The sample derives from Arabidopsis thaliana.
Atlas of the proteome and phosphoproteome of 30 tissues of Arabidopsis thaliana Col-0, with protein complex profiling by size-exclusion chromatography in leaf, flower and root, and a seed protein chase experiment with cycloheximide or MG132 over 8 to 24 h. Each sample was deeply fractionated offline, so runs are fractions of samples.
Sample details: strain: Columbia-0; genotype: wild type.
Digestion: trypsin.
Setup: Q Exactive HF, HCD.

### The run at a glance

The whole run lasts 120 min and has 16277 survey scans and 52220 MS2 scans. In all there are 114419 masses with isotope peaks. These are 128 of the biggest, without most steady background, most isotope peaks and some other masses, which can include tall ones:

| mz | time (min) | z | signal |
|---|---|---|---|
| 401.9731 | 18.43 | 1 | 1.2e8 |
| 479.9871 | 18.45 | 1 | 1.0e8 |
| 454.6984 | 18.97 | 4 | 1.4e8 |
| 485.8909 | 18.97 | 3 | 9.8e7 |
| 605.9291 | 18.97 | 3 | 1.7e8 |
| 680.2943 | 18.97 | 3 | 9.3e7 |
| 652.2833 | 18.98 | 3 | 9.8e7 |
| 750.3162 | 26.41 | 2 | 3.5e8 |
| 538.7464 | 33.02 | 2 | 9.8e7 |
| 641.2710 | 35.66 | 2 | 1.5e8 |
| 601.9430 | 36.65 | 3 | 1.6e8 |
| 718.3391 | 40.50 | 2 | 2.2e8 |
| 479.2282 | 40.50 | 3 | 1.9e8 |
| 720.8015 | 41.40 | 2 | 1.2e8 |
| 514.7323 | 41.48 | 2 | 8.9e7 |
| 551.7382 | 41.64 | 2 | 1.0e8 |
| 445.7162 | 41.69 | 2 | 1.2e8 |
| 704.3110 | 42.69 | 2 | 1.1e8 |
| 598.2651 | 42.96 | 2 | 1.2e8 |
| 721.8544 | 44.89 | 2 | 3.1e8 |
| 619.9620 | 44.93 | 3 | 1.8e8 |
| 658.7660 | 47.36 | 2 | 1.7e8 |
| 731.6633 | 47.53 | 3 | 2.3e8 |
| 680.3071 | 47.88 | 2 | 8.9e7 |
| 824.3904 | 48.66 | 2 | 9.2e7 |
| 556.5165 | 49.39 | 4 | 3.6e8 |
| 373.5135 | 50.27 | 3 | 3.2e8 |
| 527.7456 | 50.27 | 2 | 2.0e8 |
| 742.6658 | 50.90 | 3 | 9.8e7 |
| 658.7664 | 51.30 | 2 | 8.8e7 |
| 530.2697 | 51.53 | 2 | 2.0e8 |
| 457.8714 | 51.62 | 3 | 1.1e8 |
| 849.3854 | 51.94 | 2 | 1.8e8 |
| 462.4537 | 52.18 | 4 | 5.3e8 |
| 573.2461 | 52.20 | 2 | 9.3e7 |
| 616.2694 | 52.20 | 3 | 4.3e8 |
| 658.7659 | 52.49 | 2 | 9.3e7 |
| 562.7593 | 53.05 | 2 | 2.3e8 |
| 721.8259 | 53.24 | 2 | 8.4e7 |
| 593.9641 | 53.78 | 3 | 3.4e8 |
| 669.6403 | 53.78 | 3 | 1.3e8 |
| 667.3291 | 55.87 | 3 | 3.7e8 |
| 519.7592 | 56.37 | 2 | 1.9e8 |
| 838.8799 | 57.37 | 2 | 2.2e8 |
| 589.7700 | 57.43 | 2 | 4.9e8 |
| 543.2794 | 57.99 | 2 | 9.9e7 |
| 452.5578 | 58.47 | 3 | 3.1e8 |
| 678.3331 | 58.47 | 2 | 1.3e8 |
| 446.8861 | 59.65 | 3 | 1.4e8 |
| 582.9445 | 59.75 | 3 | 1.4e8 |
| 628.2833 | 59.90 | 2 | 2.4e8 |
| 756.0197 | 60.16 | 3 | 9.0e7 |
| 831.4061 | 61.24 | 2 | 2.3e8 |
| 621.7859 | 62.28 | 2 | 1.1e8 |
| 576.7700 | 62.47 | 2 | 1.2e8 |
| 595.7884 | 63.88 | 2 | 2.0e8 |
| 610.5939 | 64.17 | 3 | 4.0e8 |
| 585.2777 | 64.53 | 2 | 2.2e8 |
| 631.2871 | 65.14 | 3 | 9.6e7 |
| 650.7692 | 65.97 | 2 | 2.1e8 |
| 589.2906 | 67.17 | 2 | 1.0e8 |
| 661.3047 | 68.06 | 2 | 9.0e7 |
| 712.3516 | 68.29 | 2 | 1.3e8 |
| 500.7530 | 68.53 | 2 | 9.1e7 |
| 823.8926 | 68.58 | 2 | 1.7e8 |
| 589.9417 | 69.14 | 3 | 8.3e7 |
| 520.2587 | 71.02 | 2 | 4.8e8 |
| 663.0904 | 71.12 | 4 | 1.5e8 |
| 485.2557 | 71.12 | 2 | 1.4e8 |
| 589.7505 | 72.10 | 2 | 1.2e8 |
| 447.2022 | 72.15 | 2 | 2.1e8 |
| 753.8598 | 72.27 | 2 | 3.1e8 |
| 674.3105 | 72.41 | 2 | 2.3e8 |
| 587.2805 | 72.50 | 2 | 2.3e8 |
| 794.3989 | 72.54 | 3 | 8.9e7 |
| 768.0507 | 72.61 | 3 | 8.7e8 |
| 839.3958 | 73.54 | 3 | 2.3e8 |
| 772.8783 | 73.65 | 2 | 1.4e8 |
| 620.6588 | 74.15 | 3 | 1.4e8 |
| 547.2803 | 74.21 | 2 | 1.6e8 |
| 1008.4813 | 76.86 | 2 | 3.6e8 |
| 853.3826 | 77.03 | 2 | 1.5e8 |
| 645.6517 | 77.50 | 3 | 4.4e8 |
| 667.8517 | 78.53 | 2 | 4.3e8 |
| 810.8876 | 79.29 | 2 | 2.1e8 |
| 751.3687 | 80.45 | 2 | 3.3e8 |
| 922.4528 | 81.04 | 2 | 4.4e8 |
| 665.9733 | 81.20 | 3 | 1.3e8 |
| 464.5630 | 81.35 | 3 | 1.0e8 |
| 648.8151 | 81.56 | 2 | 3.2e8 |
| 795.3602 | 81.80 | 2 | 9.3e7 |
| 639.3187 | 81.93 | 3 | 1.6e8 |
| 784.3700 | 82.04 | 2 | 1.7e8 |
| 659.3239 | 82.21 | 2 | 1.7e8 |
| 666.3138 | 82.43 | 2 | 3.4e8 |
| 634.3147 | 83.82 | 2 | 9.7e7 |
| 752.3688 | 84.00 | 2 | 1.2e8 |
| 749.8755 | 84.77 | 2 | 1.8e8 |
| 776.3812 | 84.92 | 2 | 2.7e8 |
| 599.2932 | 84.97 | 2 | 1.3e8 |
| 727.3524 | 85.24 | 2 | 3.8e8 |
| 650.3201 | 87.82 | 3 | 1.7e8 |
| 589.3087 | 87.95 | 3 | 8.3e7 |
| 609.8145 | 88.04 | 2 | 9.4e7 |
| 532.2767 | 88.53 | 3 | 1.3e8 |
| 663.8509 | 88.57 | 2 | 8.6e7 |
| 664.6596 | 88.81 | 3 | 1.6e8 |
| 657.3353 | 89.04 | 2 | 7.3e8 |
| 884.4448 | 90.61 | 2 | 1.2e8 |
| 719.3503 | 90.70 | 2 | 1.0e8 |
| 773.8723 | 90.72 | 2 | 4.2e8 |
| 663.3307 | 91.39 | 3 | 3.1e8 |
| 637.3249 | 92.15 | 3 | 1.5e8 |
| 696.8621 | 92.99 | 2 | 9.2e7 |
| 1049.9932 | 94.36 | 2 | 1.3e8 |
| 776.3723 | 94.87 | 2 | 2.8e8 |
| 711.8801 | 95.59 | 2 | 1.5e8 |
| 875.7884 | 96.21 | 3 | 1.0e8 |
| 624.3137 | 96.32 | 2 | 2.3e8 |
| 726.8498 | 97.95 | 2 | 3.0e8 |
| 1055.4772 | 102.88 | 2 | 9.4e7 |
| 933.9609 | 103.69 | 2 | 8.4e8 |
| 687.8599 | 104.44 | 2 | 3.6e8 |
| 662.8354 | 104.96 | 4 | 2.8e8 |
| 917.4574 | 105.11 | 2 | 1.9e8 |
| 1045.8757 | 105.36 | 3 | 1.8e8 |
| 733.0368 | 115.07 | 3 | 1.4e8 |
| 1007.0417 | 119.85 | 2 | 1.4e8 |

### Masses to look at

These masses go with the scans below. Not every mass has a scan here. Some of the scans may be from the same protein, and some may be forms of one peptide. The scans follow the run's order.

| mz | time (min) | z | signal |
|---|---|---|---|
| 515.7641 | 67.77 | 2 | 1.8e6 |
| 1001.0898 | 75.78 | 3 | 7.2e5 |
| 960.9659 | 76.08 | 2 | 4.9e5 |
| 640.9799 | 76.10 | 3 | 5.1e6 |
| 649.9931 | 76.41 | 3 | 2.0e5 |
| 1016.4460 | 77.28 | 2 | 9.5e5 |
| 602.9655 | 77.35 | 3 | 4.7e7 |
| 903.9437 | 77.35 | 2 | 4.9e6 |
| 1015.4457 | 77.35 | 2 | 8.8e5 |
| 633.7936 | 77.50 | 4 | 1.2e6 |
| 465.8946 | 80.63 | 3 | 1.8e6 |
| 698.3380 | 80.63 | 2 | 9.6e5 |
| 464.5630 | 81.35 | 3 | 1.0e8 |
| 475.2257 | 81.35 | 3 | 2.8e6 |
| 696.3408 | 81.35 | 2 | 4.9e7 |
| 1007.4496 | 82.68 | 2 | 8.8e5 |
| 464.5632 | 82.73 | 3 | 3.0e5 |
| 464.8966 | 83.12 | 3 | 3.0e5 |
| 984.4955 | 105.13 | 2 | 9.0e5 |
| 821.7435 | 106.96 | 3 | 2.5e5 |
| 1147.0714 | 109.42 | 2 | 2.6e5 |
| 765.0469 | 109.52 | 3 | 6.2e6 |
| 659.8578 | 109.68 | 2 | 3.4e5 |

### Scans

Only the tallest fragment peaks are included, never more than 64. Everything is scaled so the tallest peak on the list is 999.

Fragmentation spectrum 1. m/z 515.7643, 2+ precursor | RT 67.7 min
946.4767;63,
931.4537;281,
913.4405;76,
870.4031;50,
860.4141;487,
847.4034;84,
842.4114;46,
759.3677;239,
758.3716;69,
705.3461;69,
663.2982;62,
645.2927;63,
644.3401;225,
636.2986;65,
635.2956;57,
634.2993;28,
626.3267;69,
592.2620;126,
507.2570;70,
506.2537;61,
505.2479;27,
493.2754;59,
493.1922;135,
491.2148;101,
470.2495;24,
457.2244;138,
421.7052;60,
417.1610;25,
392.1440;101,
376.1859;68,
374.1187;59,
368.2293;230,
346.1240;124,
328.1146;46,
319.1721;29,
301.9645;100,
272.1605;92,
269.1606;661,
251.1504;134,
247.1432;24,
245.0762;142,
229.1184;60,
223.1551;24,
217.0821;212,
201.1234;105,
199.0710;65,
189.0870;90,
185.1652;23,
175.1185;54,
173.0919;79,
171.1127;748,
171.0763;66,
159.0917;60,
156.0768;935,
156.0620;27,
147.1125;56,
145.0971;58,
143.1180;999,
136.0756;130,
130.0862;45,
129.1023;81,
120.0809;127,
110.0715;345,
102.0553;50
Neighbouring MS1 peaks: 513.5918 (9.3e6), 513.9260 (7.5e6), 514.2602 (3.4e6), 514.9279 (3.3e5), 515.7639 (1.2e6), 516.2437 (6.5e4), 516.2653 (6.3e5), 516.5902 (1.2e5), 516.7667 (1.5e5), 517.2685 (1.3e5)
Fragment assignments:
156.08: y1
269.16: y2
368.23: y3
644.34: y5
759.37: y6
860.41: y7
931.45: y8
171.11: b2
272.16: b3
663.30: b6
251.15: y2-H2O
626.33: y5-H2O
842.41: y7-H2O
421.71: y7-H2O 2+
913.44: y8-H2O
457.22: y8-H2O 2+
645.29: b6-H2O
143.12: a2
145.10: internal-AT-CO
173.09: internal-AT
189.09: internal-TD-CO
199.07: internal-TD-H2O
217.08: internal-TD
245.08: internal-DE
247.14: internal-FV
328.11: internal-TDE-H2O
346.12: internal-TDE
376.19: internal-EFV
392.14: internal-DEF
417.16: internal-ATDE
491.21: internal-DEFV
493.19: internal-TDEF
102.06: imm(E)
110.07: imm(H)
120.08: imm(F)
ID: VATDEFVLH
Certainty: 99%

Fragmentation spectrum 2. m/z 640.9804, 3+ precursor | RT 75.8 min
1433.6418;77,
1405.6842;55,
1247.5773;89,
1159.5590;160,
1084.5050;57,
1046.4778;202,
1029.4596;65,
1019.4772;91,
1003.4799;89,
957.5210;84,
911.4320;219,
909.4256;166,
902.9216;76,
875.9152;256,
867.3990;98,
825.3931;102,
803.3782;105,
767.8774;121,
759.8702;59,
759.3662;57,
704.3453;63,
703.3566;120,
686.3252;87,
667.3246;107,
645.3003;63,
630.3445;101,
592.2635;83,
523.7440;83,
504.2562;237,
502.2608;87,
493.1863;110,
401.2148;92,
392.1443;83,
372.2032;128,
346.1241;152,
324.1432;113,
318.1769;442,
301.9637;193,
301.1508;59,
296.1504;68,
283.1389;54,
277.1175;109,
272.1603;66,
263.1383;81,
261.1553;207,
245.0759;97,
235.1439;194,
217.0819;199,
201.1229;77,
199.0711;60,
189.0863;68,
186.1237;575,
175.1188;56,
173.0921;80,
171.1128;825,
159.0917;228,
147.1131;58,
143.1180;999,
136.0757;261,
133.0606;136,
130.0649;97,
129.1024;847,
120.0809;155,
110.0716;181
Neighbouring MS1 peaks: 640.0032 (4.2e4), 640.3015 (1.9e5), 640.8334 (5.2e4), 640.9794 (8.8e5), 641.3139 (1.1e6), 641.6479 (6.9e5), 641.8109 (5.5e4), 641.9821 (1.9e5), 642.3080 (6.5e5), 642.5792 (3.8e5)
Against scan 1, the neutral mass is about 890.41 Da heavier. The peaks in common include scan 1's b2 and b3. Moved by the same mass: scan 1's y1 to 1046.48 (y8 here), y2 to 1159.56 (y9 here).
Fragment assignments:
133.06: y1
261.16: y2
318.18: y3
504.26: y4
667.32: y5
909.43: y7
1046.48: y8
523.74: y8 2+
1159.56: y9
1405.68: y11
703.36: y11 2+
767.88: y12 2+
825.39: y13 2+
875.92: y14 2+
911.43: y15 2+
171.11: b2
272.16: b3
301.15: y3-NH3
1029.46: y8-NH3
759.37: y12-NH3 2+
867.40: y14-NH3 2+
902.92: y15-NH3 2+
143.12: a2
173.09: internal-AT
186.12: internal-GK
189.09: internal-TD-CO
199.07: internal-TD-H2O
217.08: internal-TD
245.08: internal-DE
277.12: internal-EF
346.12: internal-TDE
372.20: internal-WGK
392.14: internal-DEF
110.07: imm(H)
120.08: imm(F)
136.08: imm(Y)
159.09: imm(W)
759.87: y12-NH3 2+ iso1
ID: VATDEFVLHNQYWGKN
Certainty: 99%

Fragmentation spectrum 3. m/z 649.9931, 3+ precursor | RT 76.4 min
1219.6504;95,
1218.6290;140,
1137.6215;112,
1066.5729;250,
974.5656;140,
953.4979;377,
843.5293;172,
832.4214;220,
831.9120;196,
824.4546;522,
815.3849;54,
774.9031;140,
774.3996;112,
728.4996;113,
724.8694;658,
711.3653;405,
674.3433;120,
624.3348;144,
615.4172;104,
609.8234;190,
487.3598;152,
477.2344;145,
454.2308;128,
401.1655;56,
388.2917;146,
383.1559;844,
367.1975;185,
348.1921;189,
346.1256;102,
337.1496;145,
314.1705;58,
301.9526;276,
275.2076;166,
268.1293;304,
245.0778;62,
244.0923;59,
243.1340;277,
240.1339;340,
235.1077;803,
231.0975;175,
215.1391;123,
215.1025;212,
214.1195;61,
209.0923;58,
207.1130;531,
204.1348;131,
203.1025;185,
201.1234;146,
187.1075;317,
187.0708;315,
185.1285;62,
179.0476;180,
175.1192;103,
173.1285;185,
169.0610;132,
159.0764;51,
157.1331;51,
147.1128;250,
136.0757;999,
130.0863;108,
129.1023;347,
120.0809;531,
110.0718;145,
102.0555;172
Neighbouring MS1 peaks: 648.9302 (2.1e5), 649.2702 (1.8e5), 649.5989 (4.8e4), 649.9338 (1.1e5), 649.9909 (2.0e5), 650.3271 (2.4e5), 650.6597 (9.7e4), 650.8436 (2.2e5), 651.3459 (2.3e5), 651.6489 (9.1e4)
Fragment assignments:
147.11: y1
275.21: y2
388.29: y3
487.36: y4
615.42: y5
728.50: y6
843.53: y7
974.57: y8
1218.63: y10
609.82: y10 2+
674.34: y11 2+
724.87: y12 2+
774.40: y13 2+
831.91: y14 2+
187.07: b2
401.17: b4
129.10: y1-H2O
130.09: y1-NH3
169.06: b2-H2O
268.13: b3-H2O
383.16: b4-H2O
102.06: a1
159.08: a2
314.17: internal-VDV
346.13: internal-TED
774.90: y13 2+ iso1
ID: EGVDVTEDEMDIQVLKK
Certainty: 99%

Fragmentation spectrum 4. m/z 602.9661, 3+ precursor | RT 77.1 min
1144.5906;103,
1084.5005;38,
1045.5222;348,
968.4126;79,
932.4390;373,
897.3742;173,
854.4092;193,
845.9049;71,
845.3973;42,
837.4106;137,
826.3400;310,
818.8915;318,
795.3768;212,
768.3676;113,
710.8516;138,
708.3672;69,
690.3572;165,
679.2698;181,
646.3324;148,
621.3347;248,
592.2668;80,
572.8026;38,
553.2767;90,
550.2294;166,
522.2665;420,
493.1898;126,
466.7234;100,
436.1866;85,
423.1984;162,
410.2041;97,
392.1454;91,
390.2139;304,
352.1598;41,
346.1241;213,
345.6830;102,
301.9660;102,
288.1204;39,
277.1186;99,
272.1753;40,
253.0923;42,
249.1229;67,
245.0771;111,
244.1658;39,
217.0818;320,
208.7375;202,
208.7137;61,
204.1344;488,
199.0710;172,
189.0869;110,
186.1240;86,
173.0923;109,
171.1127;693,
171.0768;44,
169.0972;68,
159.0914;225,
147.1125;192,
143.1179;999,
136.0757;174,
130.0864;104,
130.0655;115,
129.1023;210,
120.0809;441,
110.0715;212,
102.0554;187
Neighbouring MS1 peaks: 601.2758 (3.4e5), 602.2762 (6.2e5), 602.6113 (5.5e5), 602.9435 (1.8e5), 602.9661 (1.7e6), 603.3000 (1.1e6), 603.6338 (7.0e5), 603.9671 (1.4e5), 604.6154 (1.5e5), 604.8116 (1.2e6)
Relative to scan 2, the neutral mass is about 114.04 Da lighter. Recurring here: that scan's b2. Moved by the same mass: that scan's y2 to 147.11 (y1 here), y3 to 204.13 (y2 here), y4 to 390.21 (y3 here), y5 to 553.28 (y4 here), y7 to 795.38 (y6 here).
Fragment assignments:
147.11: y1
204.13: y2
390.21: y3
553.28: y4
795.38: y6
932.44: y7
466.72: y7 2+
1045.52: y8
1144.59: y9
572.80: y9 2+
646.33: y10 2+
710.85: y11 2+
768.37: y12 2+
818.89: y13 2+
854.41: y14 2+
171.11: b2
129.10: y1-H2O
130.09: y1-NH3
186.12: y2-H2O
845.40: y14-H2O 2+
845.90: y14-NH3 2+
143.12: a2
244.17: a3
173.09: internal-AT
189.09: internal-TD-CO
199.07: internal-TD-H2O
217.08: internal-TD
245.08: internal-DE
249.12: internal-EF-CO
277.12: internal-EF
288.12: internal-ATD
346.12: internal-TDE
392.15: internal-DEF
493.19: internal-TDEF
102.06: imm(E)
110.07: imm(H)
120.08: imm(F)
136.08: imm(Y)
159.09: imm(W)
ID: VATDEFVLHNQYWGK
Certainty: 99%
Probably mixed in: HDVAVVSEAAFENC(cam)EK, charge 3, m/z 602.28; its peaks: b2 253.09, b3 352.16, b4 423.20, y3 436.19, b5 522.27, y4 550.23, b6 621.33, y5 679.27, b7 708.37, y6 826.34, b8 837.41, y7 897.37, y8 968.41

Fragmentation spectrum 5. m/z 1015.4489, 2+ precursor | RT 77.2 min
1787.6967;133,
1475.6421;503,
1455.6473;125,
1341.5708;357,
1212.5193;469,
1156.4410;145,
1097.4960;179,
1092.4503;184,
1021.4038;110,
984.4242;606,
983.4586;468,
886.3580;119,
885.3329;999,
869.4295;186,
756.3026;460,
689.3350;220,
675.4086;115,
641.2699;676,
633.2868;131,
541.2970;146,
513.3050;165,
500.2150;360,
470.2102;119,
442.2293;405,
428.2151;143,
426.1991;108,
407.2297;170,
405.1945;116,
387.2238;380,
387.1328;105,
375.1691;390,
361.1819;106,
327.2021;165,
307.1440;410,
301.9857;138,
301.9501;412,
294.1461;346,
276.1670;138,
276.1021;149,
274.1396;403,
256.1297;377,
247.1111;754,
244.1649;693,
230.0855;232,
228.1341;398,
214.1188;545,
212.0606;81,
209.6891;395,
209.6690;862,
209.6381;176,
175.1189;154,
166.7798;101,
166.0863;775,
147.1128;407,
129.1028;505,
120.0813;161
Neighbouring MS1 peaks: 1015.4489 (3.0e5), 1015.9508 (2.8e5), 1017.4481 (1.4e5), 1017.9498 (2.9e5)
Fragment assignments:
147.11: y1
307.14: y2
470.21: y3
641.27: y5
756.30: y6
885.33: y7
984.42: y8
1097.50: y9
1212.52: y10
1341.57: y11
247.11: b2
375.17: b3
689.34: b6
129.10: y1-H2O
ID: VM(ox)QSNLEDLVEDGNYC(cam)K
Certainty: 99%

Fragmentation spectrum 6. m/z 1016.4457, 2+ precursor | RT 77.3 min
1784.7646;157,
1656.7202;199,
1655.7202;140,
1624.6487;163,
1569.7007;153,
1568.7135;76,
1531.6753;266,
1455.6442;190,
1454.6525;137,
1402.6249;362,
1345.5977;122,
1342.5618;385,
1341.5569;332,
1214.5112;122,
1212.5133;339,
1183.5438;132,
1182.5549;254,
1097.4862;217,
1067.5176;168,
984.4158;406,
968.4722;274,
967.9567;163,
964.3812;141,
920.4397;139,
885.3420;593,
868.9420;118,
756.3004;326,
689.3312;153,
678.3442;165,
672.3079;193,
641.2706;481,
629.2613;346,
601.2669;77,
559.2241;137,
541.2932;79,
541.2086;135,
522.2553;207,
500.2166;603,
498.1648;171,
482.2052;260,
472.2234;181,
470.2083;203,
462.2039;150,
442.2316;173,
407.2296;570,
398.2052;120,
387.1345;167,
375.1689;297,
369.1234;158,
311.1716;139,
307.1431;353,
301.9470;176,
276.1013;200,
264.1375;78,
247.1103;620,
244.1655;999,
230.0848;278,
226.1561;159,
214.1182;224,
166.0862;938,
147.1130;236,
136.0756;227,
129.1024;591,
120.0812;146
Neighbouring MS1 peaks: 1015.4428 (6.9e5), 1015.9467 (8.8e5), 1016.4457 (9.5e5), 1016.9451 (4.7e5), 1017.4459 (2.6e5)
Fragment assignments:
147.11: y1
307.14: y2
470.21: y3
641.27: y5
756.30: y6
885.34: y7
984.42: y8
1097.49: y9
1212.51: y10
1341.56: y11
1454.65: y12
1568.71: y13
1655.72: y14
247.11: b2
375.17: b3
462.20: b4
689.33: b6
129.10: y1-H2O
311.17: b3-CH4SO
398.21: b4-CH4SO
559.22: b5-NH3
672.31: b6-NH3
136.08: imm(Y)
1342.56: y11 iso1
1455.64: y12 iso1
1656.72: y14 iso1
ID: VM(ox)QSNLEDLVEDGNYC(cam)K picked at isotope +2
Certainty: 98%

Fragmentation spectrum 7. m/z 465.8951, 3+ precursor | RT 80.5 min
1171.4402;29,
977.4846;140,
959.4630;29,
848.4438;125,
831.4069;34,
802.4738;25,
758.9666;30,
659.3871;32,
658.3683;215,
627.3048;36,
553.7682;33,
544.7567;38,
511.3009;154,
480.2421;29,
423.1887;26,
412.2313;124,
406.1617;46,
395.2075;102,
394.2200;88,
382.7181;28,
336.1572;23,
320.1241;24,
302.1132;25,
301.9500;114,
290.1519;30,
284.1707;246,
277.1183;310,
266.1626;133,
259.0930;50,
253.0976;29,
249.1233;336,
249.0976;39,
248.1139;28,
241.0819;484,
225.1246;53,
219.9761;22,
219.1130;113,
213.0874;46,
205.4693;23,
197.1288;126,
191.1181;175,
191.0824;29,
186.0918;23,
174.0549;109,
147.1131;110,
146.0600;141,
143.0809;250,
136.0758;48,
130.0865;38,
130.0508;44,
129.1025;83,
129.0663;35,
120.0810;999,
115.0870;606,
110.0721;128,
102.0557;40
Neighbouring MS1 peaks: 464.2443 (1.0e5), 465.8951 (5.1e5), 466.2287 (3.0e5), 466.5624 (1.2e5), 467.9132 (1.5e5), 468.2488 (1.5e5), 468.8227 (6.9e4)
Fragment assignments:
147.11: y1
284.17: y2
412.23: y3
511.30: y4
658.37: y5
848.44: y6
977.48: y7
553.77: y8 2+
627.30: y9 2+
143.08: b2
290.15: b3
129.10: y1-H2O
130.09: y1-NH3
266.16: y2-H2O
394.22: y3-H2O
395.21: y3-NH3
480.24: y7-H2O 2+
544.76: y8-H2O 2+
115.09: a2
191.12: internal-AF-CO
219.11: internal-AF
241.08: internal-EE-H2O
249.12: internal-FE-CO
259.09: internal-EE
277.12: internal-FE
302.11: internal-EW(kyn)-H2O
320.12: internal-EW(kyn)
406.16: internal-FEE
102.06: imm(E)
110.07: imm(H)
120.08: imm(F)
ID: AAFEEW(kyn)FVQHK
Certainty: 90%

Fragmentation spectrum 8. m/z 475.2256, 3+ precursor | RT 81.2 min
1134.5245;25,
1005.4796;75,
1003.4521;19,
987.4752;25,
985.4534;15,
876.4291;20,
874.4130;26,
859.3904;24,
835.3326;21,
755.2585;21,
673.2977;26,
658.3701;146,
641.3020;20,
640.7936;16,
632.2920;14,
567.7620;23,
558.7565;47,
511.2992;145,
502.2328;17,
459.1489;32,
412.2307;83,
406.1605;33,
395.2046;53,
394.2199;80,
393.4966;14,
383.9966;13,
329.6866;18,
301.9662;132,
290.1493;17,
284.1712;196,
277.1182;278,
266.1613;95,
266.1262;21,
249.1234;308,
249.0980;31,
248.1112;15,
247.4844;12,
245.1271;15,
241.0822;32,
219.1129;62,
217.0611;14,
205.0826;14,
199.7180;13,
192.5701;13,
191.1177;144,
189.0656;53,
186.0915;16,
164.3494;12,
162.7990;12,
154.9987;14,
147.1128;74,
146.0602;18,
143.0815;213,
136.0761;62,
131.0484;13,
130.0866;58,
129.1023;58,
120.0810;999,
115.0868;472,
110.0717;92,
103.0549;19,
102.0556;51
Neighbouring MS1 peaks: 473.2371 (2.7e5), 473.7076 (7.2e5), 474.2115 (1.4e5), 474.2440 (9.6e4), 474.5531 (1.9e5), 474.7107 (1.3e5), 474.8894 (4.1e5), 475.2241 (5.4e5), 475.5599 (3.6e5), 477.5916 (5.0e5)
Relative to scan 7, this peptide measures about 27.99 Da heavier. Shared peaks include that scan's b2, b3, y1, y2, y3, y4 and y5. Moved by the same mass, divided by the ion's charge: scan 7's y6 to 876.43, y7 to 1005.48, y8 2+ to 567.76, y9 2+ to 641.30.
Fragment assignments:
147.11: y1
284.17: y2
412.23: y3
511.30: y4
658.37: y5
329.69: y5 2+
876.43: y6
1005.48: y7
1134.52: y8
567.76: y8 2+
641.30: y9 2+
143.08: b2
290.15: b3
129.10: y1-H2O
130.09: y1-NH3
266.16: y2-H2O
394.22: y3-H2O
395.20: y3-NH3
987.48: y7-H2O
558.76: y8-H2O 2+
632.29: y9-H2O 2+
115.09: a2
191.12: internal-AF-CO
219.11: internal-AF
249.12: internal-FE-CO
266.13: internal-QH
277.12: internal-FE
406.16: internal-FEE
102.06: imm(E)
110.07: imm(H)
120.08: imm(F)
ID: AAFEEW(diox)FVQHK
Certainty: 90%

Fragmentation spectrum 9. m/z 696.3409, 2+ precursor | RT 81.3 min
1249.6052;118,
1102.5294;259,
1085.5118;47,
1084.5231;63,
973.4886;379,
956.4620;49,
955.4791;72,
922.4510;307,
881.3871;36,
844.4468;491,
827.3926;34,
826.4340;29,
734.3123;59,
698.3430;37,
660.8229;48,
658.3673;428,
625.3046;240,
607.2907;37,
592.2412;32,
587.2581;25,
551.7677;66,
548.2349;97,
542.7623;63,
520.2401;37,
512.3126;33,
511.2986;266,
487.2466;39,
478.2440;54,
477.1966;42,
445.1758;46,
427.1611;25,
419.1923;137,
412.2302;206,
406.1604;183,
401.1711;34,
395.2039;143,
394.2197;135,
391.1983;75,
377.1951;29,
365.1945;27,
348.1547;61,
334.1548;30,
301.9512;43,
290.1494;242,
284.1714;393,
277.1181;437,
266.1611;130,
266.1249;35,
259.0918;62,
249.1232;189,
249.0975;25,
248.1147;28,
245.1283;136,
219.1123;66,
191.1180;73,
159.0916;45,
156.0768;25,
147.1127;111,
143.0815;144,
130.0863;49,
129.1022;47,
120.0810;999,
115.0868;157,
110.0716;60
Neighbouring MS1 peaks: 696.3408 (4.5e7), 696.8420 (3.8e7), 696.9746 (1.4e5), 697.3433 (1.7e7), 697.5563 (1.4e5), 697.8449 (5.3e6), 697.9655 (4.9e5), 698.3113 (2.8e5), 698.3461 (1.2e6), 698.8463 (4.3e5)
Compared with scan 7, this peptide measures about 4.00 Da lighter. Shared peaks include scan 7's b2, b3, y1, y2, y3, y4 and y5. Moved by the same mass, divided by the ion's charge: that scan's y6 to 844.45, y7 to 973.49, y8 2+ to 551.77, y9 2+ to 625.30.
Fragment assignments:
147.11: y1
284.17: y2
412.23: y3
511.30: y4
658.37: y5
844.45: y6
973.49: y7
487.25: y7 2+
1102.53: y8
551.77: y8 2+
1249.61: y9
625.30: y9 2+
660.82: y10 2+
143.08: b2
290.15: b3
419.19: b4
548.23: b5
734.31: b6
881.39: b7
129.10: y1-H2O
130.09: y1-NH3
266.16: y2-H2O
394.22: y3-H2O
395.20: y3-NH3
955.48: y7-H2O
956.46: y7-NH3
478.24: y7-H2O 2+
1084.52: y8-H2O
1085.51: y8-NH3
542.76: y8-H2O 2+
115.09: a2
391.20: a4
520.24: a5
191.12: internal-AF-CO
219.11: internal-AF
249.12: internal-FE-CO
259.09: internal-EE
266.12: internal-QH
277.12: internal-FE
334.15: internal-WF
348.15: internal-AFE
365.19: internal-VQH
406.16: internal-FEE
477.20: internal-AFEE
592.24: internal-FEEW
110.07: imm(H)
120.08: imm(F)
159.09: imm(W)
ID: AAFEEWFVQHK
Certainty: 99%

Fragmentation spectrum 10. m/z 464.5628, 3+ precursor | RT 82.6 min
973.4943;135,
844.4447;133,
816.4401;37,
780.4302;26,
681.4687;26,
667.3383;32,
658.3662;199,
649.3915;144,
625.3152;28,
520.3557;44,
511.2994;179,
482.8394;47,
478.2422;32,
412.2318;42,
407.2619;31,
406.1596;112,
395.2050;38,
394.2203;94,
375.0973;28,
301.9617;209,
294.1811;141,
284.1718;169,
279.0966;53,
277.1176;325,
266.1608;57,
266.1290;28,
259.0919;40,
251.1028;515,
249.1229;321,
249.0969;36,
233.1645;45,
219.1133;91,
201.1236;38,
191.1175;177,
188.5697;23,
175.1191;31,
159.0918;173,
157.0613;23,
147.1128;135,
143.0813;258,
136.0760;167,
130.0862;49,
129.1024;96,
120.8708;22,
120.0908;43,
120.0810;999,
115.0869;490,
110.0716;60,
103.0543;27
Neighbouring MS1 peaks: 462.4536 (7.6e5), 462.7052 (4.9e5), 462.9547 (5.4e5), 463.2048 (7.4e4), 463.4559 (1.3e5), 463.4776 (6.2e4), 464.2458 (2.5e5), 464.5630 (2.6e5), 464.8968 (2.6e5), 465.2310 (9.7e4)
The same neutral mass as scan 9, at another charge. Recurring here: scan 9's b2, y1, y2, y3, y4, y5, y6 and y7.
Fragment assignments:
147.11: y1
284.17: y2
412.23: y3
511.30: y4
658.37: y5
844.44: y6
973.49: y7
143.08: b2
129.10: y1-H2O
130.09: y1-NH3
266.16: y2-H2O
394.22: y3-H2O
395.21: y3-NH3
478.24: y7-H2O 2+
115.09: a2
191.12: internal-AF-CO
219.11: internal-AF
249.12: internal-FE-CO
259.09: internal-EE
277.12: internal-FE
406.16: internal-FEE
110.07: imm(H)
120.08: imm(F)
159.09: imm(W)
ID: AAFEEWFVQHK
Certainty: 99%

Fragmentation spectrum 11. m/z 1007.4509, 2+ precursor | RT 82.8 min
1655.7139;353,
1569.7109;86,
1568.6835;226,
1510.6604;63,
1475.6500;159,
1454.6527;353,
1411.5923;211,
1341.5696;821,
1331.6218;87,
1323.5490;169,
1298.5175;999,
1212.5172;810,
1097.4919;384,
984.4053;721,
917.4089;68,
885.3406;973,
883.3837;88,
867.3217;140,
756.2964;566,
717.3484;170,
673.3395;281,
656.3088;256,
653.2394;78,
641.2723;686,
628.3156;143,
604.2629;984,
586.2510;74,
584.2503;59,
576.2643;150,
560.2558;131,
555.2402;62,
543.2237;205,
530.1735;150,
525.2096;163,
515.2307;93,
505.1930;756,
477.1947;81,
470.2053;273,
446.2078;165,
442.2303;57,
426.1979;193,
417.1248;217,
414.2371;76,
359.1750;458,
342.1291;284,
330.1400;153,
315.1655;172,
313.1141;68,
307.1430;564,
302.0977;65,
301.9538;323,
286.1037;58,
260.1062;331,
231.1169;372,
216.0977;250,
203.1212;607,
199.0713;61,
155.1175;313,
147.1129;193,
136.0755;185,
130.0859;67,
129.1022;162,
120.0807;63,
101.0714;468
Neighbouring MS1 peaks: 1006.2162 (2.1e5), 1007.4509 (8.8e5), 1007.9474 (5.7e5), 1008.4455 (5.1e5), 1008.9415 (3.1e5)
Relative to scan 5, the neutral mass is about 16.00 Da lighter. Recurring here: scan 5's y3, y5, y6, y7, y8, y9, y10 and y11. Moved by the same mass: that scan's b2 to 231.12, b3 to 359.18, b6 to 673.34.
Fragment assignments:
147.11: y1
307.14: y2
470.21: y3
584.25: y4
641.27: y5
756.30: y6
885.34: y7
984.41: y8
1097.49: y9
1212.52: y10
1341.57: y11
1454.65: y12
1568.68: y13
1655.71: y14
231.12: b2
359.18: b3
446.21: b4
560.26: b5
673.34: b6
917.41: b8
129.10: y1-H2O
130.09: y1-NH3
867.32: y7-H2O
1323.55: y11-H2O
883.38: y15-H2O 2+
543.22: b5-NH3
656.31: b6-NH3
203.12: a2
216.10: internal-QS
260.11: internal-MQ
302.10: internal-EDG
315.17: internal-SNL
330.14: internal-QSN
101.07: imm(Q)
136.08: imm(Y)
ID: VMQSNLEDLVEDGNYC(cam)K
Certainty: 99%

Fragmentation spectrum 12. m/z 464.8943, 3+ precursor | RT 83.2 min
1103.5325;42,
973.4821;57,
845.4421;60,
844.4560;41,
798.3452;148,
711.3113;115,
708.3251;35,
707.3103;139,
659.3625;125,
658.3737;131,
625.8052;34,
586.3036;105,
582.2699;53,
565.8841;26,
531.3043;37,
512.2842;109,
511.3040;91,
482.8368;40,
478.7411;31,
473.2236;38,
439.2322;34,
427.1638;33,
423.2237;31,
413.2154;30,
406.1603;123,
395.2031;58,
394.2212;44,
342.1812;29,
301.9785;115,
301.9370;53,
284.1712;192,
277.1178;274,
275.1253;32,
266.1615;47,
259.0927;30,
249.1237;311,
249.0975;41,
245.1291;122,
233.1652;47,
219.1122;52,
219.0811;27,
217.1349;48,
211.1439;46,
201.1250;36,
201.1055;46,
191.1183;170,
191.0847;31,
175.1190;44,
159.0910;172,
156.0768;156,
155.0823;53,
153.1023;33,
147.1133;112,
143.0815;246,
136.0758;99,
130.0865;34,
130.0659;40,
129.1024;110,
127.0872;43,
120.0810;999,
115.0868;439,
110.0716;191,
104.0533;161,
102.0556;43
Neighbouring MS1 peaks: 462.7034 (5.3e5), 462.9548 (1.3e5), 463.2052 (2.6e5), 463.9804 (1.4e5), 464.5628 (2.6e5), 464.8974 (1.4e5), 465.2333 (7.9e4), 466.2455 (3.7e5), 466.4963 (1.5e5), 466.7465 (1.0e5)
Relative to scan 9, this peptide measures about 0.99 Da heavier. The peaks in common include that scan's b2, y1 and y2. Moved by the same mass: that scan's y3 to 413.22, y4 to 512.28, y5 to 659.36, y6 to 845.44, y8 to 1103.53.
Fragment assignments:
147.11: y1
284.17: y2
413.22: y3
512.28: y4
659.36: y5
845.44: y6
423.22: y6 2+
1103.53: y8
625.81: y9 2+
143.08: b2
129.10: y1-H2O
130.09: y1-NH3
266.16: y2-H2O
478.74: y7-H2O 2+
115.09: a2
191.12: internal-AF-CO
219.11: internal-AF
249.12: internal-FE-CO
259.09: internal-EE
277.12: internal-FE
102.06: imm(E)
110.07: imm(H)
120.08: imm(F)
159.09: imm(W)
ID: AAFEEWFVQ(deam)HK
Certainty: 50%
Other possibilities: AAFEEWFVQHK picked at isotope +1 (prob. 45%)

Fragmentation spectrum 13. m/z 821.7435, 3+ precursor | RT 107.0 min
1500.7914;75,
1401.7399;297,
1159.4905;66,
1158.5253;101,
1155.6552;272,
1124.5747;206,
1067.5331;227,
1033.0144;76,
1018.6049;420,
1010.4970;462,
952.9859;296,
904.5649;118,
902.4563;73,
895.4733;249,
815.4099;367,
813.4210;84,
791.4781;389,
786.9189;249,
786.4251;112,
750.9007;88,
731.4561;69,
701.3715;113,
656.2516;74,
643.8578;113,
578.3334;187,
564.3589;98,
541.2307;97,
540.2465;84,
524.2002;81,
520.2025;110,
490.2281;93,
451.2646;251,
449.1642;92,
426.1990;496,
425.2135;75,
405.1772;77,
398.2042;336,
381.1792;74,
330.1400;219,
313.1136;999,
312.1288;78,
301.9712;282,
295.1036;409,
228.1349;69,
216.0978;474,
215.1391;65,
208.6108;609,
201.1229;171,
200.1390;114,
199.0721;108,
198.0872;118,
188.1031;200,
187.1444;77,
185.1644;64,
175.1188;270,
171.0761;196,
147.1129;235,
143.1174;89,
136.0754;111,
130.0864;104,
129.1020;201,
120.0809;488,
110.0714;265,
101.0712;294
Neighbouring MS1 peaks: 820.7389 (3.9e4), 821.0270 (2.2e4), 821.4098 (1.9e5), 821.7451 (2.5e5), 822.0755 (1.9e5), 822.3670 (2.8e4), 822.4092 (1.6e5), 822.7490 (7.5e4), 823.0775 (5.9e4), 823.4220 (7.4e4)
Fragment assignments:
175.12: y1
451.26: y3
564.36: y4
791.48: y6
904.56: y7
1018.60: y8
1155.66: y9
578.33: y9 2+
643.86: y10 2+
1401.74: y11
701.37: y11 2+
1500.79: y12
750.90: y12 2+
786.43: y13 2+
895.47: y15 2+
952.99: y16 2+
1010.50: y17 2+
216.10: b2
330.14: b3
813.42: y14-NH3 2+
198.09: b2-H2O
199.07: b2-NH3
312.13: b3-H2O
313.11: b3-NH3
425.21: b4-H2O
426.20: b4-NH3
540.25: b5-H2O
541.23: b5-NH3
656.25: b6-NH3
1158.53: b11-H2O
1159.49: b11-NH3
101.07: a1
188.10: a2
815.41: precursor-H2O 3+
200.14: internal-NL-CO
228.13: internal-NL
405.18: internal-DFAA
449.16: internal-DDFA
110.07: imm(H)
120.08: imm(F)
136.08: imm(Y)
ID: QSNLDDFAAVDMHNINLIYLR picked at isotope +1
Certainty: 99%

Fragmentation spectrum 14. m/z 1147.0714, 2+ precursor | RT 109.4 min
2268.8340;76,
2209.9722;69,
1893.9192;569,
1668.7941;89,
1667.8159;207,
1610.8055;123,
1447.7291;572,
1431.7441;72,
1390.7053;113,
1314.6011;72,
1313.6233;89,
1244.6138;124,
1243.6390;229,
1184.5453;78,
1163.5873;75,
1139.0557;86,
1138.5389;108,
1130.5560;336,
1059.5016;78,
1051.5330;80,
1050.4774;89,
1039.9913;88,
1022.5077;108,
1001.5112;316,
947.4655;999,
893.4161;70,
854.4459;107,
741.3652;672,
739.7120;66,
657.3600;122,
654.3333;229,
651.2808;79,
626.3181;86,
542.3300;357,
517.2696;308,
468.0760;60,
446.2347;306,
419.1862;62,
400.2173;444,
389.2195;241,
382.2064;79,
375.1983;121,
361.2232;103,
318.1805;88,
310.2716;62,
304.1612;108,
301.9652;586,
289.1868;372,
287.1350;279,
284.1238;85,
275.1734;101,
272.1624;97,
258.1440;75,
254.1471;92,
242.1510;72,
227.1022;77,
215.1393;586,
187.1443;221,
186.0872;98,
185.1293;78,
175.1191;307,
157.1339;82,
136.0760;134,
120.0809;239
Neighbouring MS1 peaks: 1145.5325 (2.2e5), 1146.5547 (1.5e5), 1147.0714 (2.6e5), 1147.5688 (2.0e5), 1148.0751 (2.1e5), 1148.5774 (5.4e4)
Fragment assignments:
175.12: y1
304.16: y2
375.20: y3
446.23: y4
517.27: y5
654.33: y6
741.37: y7
854.45: y8
1001.51: y9
1130.56: y10
1243.64: y11
1390.71: y12
1447.73: y13
1610.81: y14
1667.82: y15
1893.92: y17
947.47: y17 2+
1039.99: y19 2+
215.14: b2
272.16: b3
400.22: b4
626.32: b6
1050.48: b10
1163.59: b11
287.14: y2-NH3
254.15: b3-H2O
382.21: b4-H2O
187.14: a2
1138.54: precursor-NH3 2+
186.09: internal-GQ
227.10: internal-PE
284.12: internal-PEG
318.18: internal-GFI
651.28: internal-PEGYGF
120.08: imm(F)
136.08: imm(Y)
ID: ITGQPEGYGFIEFISHAAAER
Certainty: 99%

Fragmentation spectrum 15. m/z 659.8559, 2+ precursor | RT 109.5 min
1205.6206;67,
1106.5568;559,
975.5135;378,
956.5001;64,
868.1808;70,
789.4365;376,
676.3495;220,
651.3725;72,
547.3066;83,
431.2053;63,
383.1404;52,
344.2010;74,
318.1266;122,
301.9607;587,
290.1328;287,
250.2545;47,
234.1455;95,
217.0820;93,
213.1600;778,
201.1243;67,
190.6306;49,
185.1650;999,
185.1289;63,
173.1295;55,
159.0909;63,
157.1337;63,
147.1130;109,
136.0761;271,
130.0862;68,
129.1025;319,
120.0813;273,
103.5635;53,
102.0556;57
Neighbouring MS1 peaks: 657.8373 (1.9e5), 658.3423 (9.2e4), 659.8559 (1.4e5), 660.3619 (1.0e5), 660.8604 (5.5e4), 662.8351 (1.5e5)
Fragment assignments:
147.11: y1
234.15: y2
547.31: y5
676.35: y6
789.44: y7
975.51: y8
1106.56: y9
1205.62: y10
213.16: b2
344.20: b3
129.10: y1-H2O
130.09: y1-NH3
185.17: a2
157.13: internal-LA-CO
185.13: internal-LA
290.13: internal-MW-CO
318.13: internal-MW
102.06: imm(E)
159.09: imm(W)
ID: IVMWLEELASK
Certainty: 99%

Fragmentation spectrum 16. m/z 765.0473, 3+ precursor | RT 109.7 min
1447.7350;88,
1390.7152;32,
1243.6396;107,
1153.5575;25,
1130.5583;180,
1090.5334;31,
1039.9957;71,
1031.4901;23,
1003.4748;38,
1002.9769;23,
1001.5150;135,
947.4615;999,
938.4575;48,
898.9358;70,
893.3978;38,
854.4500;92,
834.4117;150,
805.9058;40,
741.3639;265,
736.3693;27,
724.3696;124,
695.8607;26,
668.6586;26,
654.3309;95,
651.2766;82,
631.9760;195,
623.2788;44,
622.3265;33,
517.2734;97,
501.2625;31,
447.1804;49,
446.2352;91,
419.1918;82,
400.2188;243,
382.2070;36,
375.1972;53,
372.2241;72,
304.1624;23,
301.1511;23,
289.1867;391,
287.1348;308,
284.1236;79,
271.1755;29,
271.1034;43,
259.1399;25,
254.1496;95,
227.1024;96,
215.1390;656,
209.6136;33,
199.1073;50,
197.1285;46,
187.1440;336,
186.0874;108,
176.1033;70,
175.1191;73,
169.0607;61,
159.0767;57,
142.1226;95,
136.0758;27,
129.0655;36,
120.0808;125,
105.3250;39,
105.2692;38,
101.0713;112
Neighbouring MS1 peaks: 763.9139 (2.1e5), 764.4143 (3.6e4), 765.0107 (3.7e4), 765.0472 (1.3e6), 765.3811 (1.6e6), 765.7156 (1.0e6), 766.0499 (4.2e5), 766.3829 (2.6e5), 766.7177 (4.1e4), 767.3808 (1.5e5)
Same neutral mass as scan 14, at another charge and at about the same time. Shared peaks include scan 14's y8, y9, y10, y11, y12, y13, y17 2+ and y19 2+.
Fragment assignments:
175.12: y1
304.16: y2
375.20: y3
446.24: y4
517.27: y5
259.14: y5 2+
654.33: y6
741.36: y7
854.45: y8
1001.52: y9
501.26: y9 2+
1130.56: y10
1243.64: y11
622.33: y11 2+
1390.72: y12
695.86: y12 2+
1447.74: y13
724.37: y13 2+
805.91: y14 2+
834.41: y15 2+
898.94: y16 2+
947.46: y17 2+
1040.00: y19 2+
1090.53: y20 2+
215.14: b2
400.22: b4
287.13: y2-NH3
938.46: y17-H2O 2+
1002.98: y18-NH3 2+
1031.49: y19-NH3 2+
197.13: b2-H2O
254.15: b3-H2O
382.21: b4-H2O
187.14: a2
372.22: a4
159.08: internal-TG
186.09: internal-GQ
199.11: internal-PE-CO
227.10: internal-PE
284.12: internal-PEG
651.28: internal-PEGYGF
101.07: imm(Q)
120.08: imm(F)
136.08: imm(Y)
1003.47: y18-NH3 2+ iso1
ID: ITGQPEGYGFIEFISHAAAER
Certainty: 99%

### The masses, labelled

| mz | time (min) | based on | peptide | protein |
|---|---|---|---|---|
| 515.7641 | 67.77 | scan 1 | VATDEFVLH | PAP26 |
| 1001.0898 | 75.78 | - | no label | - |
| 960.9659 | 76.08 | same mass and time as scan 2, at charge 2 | VATDEFVLHNQYWGKN | PAP26 |
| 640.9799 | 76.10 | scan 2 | VATDEFVLHNQYWGKN | PAP26 |
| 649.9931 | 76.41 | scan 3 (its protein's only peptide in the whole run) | EGVDVTEDEMDIQVLKK | NERD (rests on one peptide) |
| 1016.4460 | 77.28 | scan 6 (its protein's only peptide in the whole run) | VM(ox)QSNLEDLVEDGNYC(cam)K picked at isotope +2 | Syndetin (A0A178VVF6) (rests on one peptide) |
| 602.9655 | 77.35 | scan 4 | VATDEFVLHNQYWGK | PAP26 |
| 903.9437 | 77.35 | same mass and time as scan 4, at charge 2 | VATDEFVLHNQYWGK | PAP26 |
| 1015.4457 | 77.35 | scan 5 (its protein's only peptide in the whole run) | VM(ox)QSNLEDLVEDGNYC(cam)K | Syndetin (A0A178VVF6) (rests on one peptide) |
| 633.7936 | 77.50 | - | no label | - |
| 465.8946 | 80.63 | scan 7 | AAFEEW(kyn)FVQHK | PAP26 |
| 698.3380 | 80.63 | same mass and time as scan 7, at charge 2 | AAFEEW(kyn)FVQHK | PAP26 |
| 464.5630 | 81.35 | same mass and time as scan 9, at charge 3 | AAFEEWFVQHK | PAP26 |
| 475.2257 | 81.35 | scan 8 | AAFEEW(diox)FVQHK | PAP26 |
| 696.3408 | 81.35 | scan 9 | AAFEEWFVQHK | PAP26 |
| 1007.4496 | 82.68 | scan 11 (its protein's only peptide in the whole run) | VMQSNLEDLVEDGNYC(cam)K | Syndetin (A0A178VVF6) (rests on one peptide) |
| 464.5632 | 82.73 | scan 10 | AAFEEWFVQHK | PAP26 |
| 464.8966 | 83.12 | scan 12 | AAFEEWFVQ(deam)HK (uncertain) | PAP26 |
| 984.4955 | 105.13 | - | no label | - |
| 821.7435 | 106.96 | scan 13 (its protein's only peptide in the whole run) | QSNLDDFAAVDMHNINLIYLR picked at isotope +1 | NERD (rests on one peptide) |
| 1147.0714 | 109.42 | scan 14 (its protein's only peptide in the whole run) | ITGQPEGYGFIEFISHAAAER | RBP47B' (rests on one peptide) |
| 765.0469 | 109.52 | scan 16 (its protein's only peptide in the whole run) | ITGQPEGYGFIEFISHAAAER | RBP47B' (rests on one peptide) |
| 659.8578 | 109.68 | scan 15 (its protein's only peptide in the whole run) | IVMWLEELASK | NUP107 (rests on one peptide) |

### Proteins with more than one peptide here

- Scans 1, 2, 4, 7, 8, 9, 10 and 12: 4 peptides of Bifunctional purple acid phosphatase 26 (PAP26, Q949Y3). These scans cover residues 331-341 and 439-454 of its 475 residues.
- Scans 3 and 13: 2 peptides of Zinc finger CCCH domain-containing protein 19 (NERD, Q9SIV5). These scans cover residues 284-300 and 936-956 of its 1773 residues.